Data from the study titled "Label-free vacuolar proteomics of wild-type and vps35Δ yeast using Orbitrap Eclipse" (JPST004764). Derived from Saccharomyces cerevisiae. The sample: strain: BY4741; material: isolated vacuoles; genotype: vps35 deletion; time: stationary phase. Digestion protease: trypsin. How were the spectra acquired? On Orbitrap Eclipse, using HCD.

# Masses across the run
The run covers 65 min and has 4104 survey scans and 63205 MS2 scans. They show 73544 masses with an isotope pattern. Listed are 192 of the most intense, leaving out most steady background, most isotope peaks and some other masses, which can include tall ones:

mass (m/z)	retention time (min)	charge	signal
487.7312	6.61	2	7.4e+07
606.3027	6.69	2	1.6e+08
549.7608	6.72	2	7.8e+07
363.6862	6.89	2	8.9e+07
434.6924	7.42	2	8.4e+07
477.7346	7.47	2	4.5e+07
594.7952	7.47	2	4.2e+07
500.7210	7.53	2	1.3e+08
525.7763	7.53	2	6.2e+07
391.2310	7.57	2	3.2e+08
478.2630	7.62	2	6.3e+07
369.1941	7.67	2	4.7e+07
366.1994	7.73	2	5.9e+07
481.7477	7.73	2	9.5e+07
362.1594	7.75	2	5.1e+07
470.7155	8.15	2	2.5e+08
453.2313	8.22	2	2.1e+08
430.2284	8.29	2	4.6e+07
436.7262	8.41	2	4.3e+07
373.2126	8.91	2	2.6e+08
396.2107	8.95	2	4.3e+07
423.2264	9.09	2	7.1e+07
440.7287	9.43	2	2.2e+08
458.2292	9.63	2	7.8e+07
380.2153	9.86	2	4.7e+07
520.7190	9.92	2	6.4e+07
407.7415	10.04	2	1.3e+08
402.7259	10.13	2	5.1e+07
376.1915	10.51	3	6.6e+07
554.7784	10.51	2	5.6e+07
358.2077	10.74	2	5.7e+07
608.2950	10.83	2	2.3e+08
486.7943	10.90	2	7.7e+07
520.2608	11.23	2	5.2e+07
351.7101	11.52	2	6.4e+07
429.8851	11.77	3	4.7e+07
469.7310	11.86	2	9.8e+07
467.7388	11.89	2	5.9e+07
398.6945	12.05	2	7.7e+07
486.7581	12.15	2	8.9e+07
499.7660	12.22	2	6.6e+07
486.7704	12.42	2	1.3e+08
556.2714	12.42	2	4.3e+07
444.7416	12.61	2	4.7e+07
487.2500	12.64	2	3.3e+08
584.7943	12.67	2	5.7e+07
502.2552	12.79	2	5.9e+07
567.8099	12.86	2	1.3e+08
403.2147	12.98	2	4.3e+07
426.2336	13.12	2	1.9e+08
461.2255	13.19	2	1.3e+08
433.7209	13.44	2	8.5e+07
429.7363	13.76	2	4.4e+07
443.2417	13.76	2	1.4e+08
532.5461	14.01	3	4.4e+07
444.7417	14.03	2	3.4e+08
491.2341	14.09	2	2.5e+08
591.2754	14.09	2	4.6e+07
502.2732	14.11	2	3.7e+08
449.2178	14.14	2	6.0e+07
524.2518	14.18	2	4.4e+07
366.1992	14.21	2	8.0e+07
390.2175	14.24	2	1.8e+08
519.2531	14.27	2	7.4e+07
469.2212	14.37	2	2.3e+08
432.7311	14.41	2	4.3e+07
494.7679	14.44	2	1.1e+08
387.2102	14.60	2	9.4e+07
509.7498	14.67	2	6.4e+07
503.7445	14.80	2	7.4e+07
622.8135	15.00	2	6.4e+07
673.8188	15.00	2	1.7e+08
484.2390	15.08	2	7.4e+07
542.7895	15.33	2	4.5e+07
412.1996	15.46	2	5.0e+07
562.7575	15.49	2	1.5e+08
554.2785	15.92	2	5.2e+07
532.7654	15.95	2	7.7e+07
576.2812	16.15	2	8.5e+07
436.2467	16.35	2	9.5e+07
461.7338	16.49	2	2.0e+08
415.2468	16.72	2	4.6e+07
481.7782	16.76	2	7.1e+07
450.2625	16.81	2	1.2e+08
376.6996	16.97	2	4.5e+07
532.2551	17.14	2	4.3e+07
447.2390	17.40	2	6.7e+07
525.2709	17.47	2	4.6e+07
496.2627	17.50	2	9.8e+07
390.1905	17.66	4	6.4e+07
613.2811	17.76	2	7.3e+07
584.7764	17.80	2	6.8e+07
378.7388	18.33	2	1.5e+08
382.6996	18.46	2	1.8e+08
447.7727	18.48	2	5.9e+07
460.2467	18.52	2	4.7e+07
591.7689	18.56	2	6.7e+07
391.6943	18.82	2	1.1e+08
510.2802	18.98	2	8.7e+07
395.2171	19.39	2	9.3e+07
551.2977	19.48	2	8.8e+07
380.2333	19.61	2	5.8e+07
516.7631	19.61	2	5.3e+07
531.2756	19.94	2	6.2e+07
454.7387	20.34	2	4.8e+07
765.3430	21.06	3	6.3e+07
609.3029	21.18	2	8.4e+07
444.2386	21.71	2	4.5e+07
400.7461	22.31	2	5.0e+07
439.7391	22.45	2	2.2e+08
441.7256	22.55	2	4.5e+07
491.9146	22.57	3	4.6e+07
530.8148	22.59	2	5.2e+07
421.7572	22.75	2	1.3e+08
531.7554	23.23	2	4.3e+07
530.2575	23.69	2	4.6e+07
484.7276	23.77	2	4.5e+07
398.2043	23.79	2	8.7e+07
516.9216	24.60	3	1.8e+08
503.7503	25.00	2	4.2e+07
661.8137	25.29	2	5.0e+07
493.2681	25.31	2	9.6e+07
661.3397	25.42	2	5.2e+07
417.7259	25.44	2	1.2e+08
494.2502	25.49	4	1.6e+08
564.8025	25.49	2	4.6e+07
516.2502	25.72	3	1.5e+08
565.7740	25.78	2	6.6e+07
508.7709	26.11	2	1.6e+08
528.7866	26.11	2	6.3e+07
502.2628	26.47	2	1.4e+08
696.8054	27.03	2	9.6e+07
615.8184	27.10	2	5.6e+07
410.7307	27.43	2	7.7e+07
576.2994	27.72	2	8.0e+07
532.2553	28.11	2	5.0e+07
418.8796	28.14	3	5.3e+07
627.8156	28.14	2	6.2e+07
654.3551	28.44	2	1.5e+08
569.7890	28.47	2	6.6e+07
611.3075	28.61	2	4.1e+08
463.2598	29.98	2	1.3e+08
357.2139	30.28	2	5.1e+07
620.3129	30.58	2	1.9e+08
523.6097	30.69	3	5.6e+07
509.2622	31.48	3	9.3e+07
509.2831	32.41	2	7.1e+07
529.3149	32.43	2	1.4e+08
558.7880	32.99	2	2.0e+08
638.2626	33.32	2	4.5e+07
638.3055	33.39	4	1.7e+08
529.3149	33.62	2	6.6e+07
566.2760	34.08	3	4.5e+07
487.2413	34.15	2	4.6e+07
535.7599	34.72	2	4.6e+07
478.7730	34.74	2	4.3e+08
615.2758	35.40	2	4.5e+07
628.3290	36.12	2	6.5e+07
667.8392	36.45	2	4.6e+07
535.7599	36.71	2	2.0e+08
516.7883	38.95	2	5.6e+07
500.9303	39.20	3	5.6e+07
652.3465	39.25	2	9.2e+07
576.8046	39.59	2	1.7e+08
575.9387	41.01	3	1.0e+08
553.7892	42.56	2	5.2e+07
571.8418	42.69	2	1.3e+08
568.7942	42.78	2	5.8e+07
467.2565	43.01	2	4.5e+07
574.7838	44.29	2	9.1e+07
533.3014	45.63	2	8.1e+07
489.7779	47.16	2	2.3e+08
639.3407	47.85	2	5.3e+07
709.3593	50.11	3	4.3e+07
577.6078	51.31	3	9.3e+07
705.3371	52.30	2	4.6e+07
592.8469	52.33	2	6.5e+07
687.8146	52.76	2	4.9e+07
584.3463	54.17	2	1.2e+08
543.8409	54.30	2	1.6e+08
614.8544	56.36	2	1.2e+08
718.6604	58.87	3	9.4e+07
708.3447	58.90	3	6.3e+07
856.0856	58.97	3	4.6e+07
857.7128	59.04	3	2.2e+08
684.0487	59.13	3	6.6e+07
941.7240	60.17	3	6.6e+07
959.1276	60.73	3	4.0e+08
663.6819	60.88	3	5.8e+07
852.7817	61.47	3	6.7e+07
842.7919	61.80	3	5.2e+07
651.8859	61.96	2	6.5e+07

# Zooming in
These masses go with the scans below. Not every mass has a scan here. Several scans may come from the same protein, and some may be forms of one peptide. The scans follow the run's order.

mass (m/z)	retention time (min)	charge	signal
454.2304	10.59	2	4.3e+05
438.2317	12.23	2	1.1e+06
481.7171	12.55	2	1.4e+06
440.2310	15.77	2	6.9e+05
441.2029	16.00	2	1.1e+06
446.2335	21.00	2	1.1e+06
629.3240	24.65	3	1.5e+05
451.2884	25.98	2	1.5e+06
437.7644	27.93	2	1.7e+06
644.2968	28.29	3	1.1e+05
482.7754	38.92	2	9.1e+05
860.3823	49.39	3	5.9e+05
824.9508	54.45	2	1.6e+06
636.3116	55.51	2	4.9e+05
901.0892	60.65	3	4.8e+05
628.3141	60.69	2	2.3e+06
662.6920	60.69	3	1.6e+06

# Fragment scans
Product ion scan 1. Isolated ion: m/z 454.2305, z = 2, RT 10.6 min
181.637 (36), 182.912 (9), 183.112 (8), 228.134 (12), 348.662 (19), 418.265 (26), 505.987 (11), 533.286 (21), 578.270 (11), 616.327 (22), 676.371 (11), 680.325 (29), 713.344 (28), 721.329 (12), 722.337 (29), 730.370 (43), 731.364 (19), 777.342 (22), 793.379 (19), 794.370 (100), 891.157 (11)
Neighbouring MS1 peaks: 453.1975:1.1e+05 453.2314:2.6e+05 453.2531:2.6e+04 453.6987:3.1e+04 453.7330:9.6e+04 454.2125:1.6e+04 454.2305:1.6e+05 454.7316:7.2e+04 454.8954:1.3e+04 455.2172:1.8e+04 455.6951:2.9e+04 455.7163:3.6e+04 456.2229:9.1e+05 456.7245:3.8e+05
Putative peptide: INM[Oxidation]DTGLK (prob. 99%)
Interpreted peaks: y4 (418.265) | y5 (533.286) | y6 (680.325) | y7 (794.370) | b2 (228.134) | y6-CH4SO (616.327) | y7-CH4SO (730.370) | y7-NH3 (777.342)

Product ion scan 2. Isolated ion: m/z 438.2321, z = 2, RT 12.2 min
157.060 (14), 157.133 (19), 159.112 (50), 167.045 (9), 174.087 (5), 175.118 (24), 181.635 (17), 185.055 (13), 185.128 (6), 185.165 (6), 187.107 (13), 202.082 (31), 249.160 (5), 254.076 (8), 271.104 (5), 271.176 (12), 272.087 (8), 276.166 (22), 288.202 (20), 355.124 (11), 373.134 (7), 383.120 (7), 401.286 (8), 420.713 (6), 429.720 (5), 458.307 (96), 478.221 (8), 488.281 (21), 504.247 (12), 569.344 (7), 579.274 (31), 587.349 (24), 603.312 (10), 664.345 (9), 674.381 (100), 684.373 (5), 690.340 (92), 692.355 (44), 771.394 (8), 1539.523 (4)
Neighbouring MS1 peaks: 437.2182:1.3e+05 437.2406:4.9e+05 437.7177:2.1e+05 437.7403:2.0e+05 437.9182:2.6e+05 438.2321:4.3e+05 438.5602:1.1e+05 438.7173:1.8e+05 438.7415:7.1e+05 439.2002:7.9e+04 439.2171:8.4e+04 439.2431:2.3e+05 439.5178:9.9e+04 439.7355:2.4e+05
Putative peptide: SNSEGLIR (prob. 99%)
Interpreted peaks: y1 (175.118) | y2 (288.202) | y3 (401.286) | y4 (458.307) | y5 (587.349) | y6 (674.381) | b2 (202.082) | y2-NH3 (271.176) | y5-H2O (569.344) | y7-NH3 (771.394) | b2-NH3 (185.055) | b3-H2O (271.104) | b3-NH3 (272.087) | a2 (174.087) | precursor-NH3++ (429.720)

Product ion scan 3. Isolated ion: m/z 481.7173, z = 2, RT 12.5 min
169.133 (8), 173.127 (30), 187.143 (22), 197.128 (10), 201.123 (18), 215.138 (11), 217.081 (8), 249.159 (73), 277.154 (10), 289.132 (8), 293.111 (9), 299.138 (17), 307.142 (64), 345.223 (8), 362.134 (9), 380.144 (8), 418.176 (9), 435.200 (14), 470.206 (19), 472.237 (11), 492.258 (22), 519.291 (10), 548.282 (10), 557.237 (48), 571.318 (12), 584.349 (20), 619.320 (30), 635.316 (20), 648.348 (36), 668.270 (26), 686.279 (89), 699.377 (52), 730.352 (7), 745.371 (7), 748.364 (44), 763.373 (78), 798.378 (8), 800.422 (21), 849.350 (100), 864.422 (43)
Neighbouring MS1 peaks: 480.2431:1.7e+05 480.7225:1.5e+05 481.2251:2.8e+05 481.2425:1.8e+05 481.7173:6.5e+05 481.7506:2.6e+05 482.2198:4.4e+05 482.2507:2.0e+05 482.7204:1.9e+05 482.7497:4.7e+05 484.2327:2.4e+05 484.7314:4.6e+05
Putative peptide: IYESYC[Carbamidomethyl]K (prob. 99%)
Interpreted peaks: y2 (307.142) | y3 (470.206) | y4 (557.237) | y5 (686.279) | b2 (277.154) | y2-H2O (289.132) | y5-H2O (668.270) | a2 (249.159) | int(ES) (217.081) | int(YE) (293.111) | int(YES-H2O) (362.134) | int(YES) (380.144)

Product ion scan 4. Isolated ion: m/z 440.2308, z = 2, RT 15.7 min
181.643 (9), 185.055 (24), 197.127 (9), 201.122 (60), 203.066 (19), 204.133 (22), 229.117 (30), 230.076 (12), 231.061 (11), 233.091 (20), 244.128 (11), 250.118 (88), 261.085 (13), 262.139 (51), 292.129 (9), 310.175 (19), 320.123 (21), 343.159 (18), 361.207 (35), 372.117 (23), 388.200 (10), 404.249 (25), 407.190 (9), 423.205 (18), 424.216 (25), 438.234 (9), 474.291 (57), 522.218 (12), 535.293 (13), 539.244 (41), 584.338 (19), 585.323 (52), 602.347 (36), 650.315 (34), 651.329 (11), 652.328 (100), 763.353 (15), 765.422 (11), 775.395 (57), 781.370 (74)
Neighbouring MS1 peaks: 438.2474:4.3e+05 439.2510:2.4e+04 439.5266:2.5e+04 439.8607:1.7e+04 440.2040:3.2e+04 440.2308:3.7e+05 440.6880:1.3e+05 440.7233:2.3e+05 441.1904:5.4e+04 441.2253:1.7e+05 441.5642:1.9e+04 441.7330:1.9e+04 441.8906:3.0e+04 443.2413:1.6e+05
Putative peptide: NYQLVDK (prob. 99%)
Interpreted peaks: y2 (262.139) | y3 (361.207) | y4 (474.291) | y5 (602.347) | y2-H2O (244.128) | y5-H2O (584.338) | y5-NH3 (585.323) | b2-NH3 (261.085) | a2 (250.118)
Looks chimeric with: VEIDNYK [z=2] - b2 (229.117) | y2 (310.175) | y3 (424.216) | y4 (539.244) | y5 (652.328) | y6 (781.370)

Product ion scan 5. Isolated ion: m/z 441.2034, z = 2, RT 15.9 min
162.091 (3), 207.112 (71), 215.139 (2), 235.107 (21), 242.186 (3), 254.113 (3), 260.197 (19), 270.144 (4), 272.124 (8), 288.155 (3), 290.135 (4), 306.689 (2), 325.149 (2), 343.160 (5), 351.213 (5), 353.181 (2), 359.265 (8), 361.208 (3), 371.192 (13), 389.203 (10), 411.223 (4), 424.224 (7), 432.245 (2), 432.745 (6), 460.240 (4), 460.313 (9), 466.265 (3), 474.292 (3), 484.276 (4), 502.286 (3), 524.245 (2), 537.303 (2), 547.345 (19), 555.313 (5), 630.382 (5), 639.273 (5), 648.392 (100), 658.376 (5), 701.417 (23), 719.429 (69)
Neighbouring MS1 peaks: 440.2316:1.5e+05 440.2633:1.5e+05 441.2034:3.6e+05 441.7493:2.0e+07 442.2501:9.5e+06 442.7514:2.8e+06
Putative peptide: LEDSFDR (prob. 90%)
Interpreted peaks: y4 (524.245) | y5 (639.273) | y4-NH3++ (254.113) | a2 (215.139)
Looks chimeric with: YATSTVLK [z=2] - b2 (235.107) | y2 (260.197) | y3 (359.265) | y4 (460.313) | y5 (547.345) | y6 (648.392) | y7 (719.429)

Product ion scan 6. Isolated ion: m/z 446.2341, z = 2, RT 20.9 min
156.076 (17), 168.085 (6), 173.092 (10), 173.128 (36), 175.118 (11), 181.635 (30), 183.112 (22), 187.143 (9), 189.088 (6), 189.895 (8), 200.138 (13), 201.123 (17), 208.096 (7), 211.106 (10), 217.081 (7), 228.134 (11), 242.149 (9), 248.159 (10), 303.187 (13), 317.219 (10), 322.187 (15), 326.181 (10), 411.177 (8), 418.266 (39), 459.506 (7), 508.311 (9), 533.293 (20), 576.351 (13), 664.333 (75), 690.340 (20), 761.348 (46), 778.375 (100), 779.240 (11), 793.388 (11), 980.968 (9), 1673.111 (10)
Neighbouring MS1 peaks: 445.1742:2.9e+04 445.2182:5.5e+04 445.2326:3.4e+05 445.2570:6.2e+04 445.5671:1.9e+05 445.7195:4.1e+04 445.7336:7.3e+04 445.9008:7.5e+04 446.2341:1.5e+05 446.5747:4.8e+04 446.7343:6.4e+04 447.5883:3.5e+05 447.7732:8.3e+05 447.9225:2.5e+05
Compared with scan 1, this peptide measures about 15.99 Da lighter. Shared peaks include that scan's b2, y4 and y5. Shifted by that mass: that scan's y6 to 664.333, y7 to 778.375.
Putative peptide: INMDTGLK (prob. 99%)
Interpreted peaks: y3 (317.219) | y4 (418.266) | y5 (533.293) | y6 (664.333) | y7 (778.375) | b2 (228.134) | y4-NH3++ (201.123) | y7-NH3 (761.348) | b2-NH3 (211.106) | a2 (200.138) | int(DT-CO) (189.088) | int(DT) (217.081)

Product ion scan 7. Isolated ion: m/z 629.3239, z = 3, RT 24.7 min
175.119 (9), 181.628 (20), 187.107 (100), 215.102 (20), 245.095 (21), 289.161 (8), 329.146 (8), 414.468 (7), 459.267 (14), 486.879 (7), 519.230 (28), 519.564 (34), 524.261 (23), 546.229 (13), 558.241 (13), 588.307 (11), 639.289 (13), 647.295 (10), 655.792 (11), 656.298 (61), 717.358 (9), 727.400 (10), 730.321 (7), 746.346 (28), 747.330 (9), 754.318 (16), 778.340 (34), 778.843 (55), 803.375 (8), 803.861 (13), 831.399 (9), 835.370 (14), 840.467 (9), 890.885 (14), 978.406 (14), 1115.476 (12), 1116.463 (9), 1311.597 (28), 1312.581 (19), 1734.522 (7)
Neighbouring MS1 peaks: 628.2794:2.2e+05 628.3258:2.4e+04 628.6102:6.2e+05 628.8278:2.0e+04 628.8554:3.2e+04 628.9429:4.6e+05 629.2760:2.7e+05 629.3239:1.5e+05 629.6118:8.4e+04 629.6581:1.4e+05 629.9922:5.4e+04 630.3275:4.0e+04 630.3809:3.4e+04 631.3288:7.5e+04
Putative peptide: VKQEELLNTNEEGINR (prob. 90%)
Interpreted peaks: y1 (175.119) | y2 (289.161) | y4 (459.267) | y5 (588.307) | y6 (717.358) | y7 (831.399) | b6 (727.400) | b7 (840.467)

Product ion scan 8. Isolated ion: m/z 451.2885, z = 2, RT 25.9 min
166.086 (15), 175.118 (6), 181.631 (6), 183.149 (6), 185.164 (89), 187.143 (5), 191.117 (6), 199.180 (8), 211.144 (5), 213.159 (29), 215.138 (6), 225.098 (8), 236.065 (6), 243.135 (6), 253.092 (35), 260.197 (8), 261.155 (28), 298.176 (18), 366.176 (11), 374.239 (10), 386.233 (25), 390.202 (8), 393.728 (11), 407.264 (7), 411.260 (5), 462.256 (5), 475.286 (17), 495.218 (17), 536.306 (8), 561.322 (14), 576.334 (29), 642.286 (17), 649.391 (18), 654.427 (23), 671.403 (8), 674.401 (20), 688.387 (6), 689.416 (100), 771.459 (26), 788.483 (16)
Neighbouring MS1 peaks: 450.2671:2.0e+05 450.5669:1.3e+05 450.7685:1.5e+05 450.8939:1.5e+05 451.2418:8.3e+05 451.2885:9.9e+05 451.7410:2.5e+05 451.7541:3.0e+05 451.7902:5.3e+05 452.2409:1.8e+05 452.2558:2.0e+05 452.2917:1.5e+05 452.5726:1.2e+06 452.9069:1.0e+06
Putative peptide: LVLTTINK (prob. 99%)
Interpreted peaks: y2 (261.155) | y3 (374.239) | y4 (475.286) | y5 (576.334) | y6 (689.416) | y7 (788.483) | b2 (213.159) | y6-H2O (671.403) | y7-NH3 (771.459) | y7-NH3++ (386.233) | a2 (185.164) | int(LT-CO) (187.143) | int(LT) (215.138)
Looks chimeric with: DHLEFLK [z=2] - b2 (253.092) | y2 (260.197) | b3 (366.176) | y3 (407.264) | b4 (495.218) | y4 (536.306) | b5 (642.286) | y5 (649.391)

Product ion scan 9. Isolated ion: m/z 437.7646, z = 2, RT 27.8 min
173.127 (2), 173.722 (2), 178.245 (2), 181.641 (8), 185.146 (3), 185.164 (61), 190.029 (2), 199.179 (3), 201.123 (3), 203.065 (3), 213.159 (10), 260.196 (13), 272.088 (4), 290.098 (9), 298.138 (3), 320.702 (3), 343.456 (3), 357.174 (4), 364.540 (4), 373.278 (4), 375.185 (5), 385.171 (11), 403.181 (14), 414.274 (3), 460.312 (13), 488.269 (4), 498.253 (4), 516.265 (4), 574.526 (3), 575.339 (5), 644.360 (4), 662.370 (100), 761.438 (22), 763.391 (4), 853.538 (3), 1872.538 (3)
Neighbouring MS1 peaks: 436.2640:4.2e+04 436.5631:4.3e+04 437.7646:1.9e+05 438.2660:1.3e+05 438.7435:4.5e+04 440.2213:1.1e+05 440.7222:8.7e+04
Putative peptide: LVSDSLLK (prob. 99%)
Interpreted peaks: y2 (260.196) | y3 (373.278) | y4 (460.312) | y5 (575.339) | y6 (662.370) | y7 (761.438) | b2 (213.159) | y6-H2O (644.360) | a2 (185.164) | int(SL-CO) (173.127) | int(SL) (201.123) | int(SD) (203.065) | int(SDS-H2O) (272.088) | int(SDS) (290.098) | int(SDSL) (403.181)

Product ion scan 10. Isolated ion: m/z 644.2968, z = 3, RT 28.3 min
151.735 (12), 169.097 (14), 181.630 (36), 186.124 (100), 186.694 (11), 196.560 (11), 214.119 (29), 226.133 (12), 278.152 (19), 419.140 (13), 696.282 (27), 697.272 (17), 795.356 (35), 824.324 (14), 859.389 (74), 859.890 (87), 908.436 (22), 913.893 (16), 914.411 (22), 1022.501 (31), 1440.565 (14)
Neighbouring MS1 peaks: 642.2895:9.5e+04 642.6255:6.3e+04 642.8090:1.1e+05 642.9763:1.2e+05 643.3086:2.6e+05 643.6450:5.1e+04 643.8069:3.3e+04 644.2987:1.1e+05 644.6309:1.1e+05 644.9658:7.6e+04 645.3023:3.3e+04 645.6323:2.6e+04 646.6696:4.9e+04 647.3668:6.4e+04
Putative peptide: NVGDNGSHELIVSSEDMK (prob. 90%)
Interpreted peaks: y2 (278.152) | y6 (696.282) | y7 (795.356) | y8 (908.436) | y16++ (859.389) | b2 (214.119) | a2 (186.124) | int(SSED) (419.140) | y16++ iso1 (859.890)

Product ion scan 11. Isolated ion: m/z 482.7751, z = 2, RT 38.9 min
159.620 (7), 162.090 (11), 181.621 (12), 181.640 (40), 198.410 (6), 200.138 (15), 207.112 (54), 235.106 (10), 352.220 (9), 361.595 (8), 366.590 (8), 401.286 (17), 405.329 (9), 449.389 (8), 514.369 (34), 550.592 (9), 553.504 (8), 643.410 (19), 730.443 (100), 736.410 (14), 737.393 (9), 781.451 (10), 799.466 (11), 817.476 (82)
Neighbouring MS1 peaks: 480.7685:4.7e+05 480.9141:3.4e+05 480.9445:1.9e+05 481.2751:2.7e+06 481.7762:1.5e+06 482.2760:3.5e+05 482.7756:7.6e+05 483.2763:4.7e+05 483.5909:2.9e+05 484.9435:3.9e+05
Putative peptide: FSSELLLR (prob. 99%)
Interpreted peaks: y3 (401.286) | y4 (514.369) | y5 (643.410) | y6 (730.443) | y7 (817.476) | b2 (235.106) | y7-H2O (799.466) | a2 (207.112)

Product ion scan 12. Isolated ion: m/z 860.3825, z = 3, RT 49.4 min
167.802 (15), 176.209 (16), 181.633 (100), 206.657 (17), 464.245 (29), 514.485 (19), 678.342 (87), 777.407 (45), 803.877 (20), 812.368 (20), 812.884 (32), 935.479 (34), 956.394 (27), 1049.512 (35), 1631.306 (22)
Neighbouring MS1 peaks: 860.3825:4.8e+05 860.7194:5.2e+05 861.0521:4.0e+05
Putative peptide: YGNYNSWAPSFNENGTVVDSTTR (prob. 90%)
Interpreted peaks: y4 (464.245) | y6 (678.342) | y7 (777.407) | y9 (935.479) | y10 (1049.512) | b8 (956.394) | y15-NH3++ (803.877)

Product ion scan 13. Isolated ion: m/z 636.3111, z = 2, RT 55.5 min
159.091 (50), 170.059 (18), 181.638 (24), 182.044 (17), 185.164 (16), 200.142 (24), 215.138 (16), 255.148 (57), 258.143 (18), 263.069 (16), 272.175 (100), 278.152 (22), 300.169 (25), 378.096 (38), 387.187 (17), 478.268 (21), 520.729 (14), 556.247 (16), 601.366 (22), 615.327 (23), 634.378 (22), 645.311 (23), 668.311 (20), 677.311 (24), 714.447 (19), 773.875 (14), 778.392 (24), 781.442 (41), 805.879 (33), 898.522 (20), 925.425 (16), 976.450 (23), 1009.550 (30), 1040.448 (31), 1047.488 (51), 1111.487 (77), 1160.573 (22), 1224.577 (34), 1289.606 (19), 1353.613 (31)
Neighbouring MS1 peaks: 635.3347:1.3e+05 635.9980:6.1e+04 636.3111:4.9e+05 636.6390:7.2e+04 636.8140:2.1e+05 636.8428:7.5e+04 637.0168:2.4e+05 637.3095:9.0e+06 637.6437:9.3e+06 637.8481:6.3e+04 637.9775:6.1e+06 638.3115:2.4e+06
Putative peptide: DM[Oxidation]DLFSSIISK (prob. 90%)
Interpreted peaks: y6 (634.378) | y7 (781.442) | y9 (1009.550) | b2 (263.069) | b3 (378.096)

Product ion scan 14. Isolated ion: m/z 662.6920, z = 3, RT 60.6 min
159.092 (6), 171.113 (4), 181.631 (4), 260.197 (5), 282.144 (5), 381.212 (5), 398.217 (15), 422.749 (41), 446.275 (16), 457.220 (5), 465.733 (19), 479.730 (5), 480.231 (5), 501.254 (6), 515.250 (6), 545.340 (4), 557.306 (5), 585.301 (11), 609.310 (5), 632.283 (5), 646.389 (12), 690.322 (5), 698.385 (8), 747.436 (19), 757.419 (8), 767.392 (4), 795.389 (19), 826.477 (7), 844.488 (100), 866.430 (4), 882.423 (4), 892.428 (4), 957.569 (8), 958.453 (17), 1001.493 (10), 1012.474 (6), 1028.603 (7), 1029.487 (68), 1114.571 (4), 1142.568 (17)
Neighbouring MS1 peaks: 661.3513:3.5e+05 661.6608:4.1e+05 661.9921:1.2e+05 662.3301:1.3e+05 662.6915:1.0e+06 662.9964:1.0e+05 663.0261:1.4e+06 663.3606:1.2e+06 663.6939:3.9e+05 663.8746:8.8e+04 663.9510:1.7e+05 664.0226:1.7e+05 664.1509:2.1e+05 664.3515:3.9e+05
Putative peptide: FLHPNWYALPTTVWLK (prob. 99%)
Interpreted peaks: y2 (260.197) | y3 (446.275) | y4 (545.340) | y5 (646.389) | y6 (747.436) | y7 (844.488) | y7++ (422.749) | y8 (957.569) | y9 (1028.603) | b3 (398.217) | b5 (609.310) | b6 (795.389) | b7 (958.453) | b7++ (479.730) | b8 (1029.487) | b8++ (515.250) | b9 (1142.568) | y7-H2O (826.477) | b8-NH3 (1012.474) | a6 (767.392) | a8 (1001.493) | a9 (1114.571) | int(PTTVW) (585.301) | int(PNWYA) (632.283) | int(PTTVWL) (698.385) | imm(W) (159.092) | b7++ iso1 (480.231)

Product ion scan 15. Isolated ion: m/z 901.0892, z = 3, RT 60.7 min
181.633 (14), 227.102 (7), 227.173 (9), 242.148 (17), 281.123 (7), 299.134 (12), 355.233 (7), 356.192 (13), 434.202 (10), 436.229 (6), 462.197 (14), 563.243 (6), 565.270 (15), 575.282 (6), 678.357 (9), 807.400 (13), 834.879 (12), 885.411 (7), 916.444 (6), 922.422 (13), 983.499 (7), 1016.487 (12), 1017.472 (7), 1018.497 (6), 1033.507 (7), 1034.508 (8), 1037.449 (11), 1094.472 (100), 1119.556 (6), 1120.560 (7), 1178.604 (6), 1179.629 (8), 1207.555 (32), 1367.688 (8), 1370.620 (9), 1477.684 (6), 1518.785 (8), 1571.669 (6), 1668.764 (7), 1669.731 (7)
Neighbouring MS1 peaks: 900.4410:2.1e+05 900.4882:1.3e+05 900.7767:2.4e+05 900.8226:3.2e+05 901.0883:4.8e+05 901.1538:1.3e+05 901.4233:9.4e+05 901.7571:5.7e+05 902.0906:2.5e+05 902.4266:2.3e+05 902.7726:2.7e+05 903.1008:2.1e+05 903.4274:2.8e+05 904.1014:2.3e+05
Putative peptide: LQNLYNWTPSNYIGDDEIENFR (prob. 99%)
Interpreted peaks: y3 (436.229) | y4 (565.270) | y5 (678.357) | y6 (807.400) | y7 (922.422) | y8 (1037.449) | y9 (1094.472) | y10 (1207.555) | y11 (1370.620) | y13 (1571.669) | y14 (1668.764) | y14++ (834.879) | y15++ (885.411) | b2 (242.148) | b3 (356.192) | b8 (1033.507) | b8-NH3 (1016.487) | b12-NH3 (1477.684) | int(PSN-H2O) (281.123) | int(PSN) (299.134) | int(PSNY) (462.197) | int(PSNYI) (575.282) | b8 iso1 (1034.508)

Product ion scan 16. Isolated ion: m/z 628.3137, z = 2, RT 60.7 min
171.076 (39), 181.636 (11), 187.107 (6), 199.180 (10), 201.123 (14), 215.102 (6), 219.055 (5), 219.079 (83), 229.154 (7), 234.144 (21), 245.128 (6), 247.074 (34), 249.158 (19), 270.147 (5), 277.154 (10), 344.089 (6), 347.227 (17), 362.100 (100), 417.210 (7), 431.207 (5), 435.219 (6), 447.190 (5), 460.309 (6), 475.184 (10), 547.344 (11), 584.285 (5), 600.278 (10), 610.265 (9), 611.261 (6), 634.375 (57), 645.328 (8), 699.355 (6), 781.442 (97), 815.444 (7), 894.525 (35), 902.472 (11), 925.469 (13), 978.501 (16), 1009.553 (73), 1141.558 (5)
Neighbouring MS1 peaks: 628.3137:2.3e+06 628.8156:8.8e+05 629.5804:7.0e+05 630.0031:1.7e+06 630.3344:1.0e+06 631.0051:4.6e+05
Against scan 13, the neutral mass is about 15.99 Da lighter. The peaks in common include scan 13's y6, y7 and y9. Shifted by that mass: that scan's b2 to 247.074, b3 to 362.100.
Putative peptide: DMDLFSSIISK (prob. 99%)
Interpreted peaks: y2 (234.144) | y3 (347.227) | y4 (460.309) | y5 (547.344) | y6 (634.375) | y7 (781.442) | y8 (894.525) | y9 (1009.553) | b2 (247.074) | b3 (362.100) | b4 (475.184) | b3-H2O (344.089) | a2 (219.079) | a4 (447.190) | int(SI) (201.123) | int(LFSS) (435.219)

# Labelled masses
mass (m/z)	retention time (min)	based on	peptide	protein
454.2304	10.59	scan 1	INM[Oxidation]DTGLK	SIL1
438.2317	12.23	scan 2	SNSEGLIR	RSC58
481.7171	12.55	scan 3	IYESYC[Carbamidomethyl]K	RSC58
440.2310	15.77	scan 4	NYQLVDK	RSC58
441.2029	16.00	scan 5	LEDSFDR	SIL1
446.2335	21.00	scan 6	INMDTGLK	SIL1
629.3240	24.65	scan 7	VKQEELLNTNEEGINR	RSC58
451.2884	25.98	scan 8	LVLTTINK	RSC58
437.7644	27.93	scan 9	LVSDSLLK	RSC58
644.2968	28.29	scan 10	NVGDNGSHELIVSSEDMK	SIL1
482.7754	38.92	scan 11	FSSELLLR	RSC58
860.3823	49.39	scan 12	YGNYNSWAPSFNENGTVVDSTTR	RSC58
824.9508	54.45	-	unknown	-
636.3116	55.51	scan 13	DM[Oxidation]DLFSSIISK	RSC58
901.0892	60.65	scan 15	LQNLYNWTPSNYIGDDEIENFR	RSC58
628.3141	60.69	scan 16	DMDLFSSIISK	RSC58
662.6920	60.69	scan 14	FLHPNWYALPTTVWLK	RSC58

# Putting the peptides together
- Scans 1, 5, 6 and 10: 3 peptides of Nucleotide exchange factor SIL1 (SIL1, Q08199). These scans cover residues 85-92, 101-118 and 151-157 of its 421 residues.
- Scans 2, 3, 4, 7, 8, 9, 11, 12, 13, 14, 15 and 16: 11 peptides of Chromatin structure-remodeling complex protein RSC58 (RSC58, Q07979). These scans cover residues 47-53, 59-66, 71-78, 116-122, 126-133, 201-211, 268-306, 327-342, 390-411 and 418-425 of its 502 residues.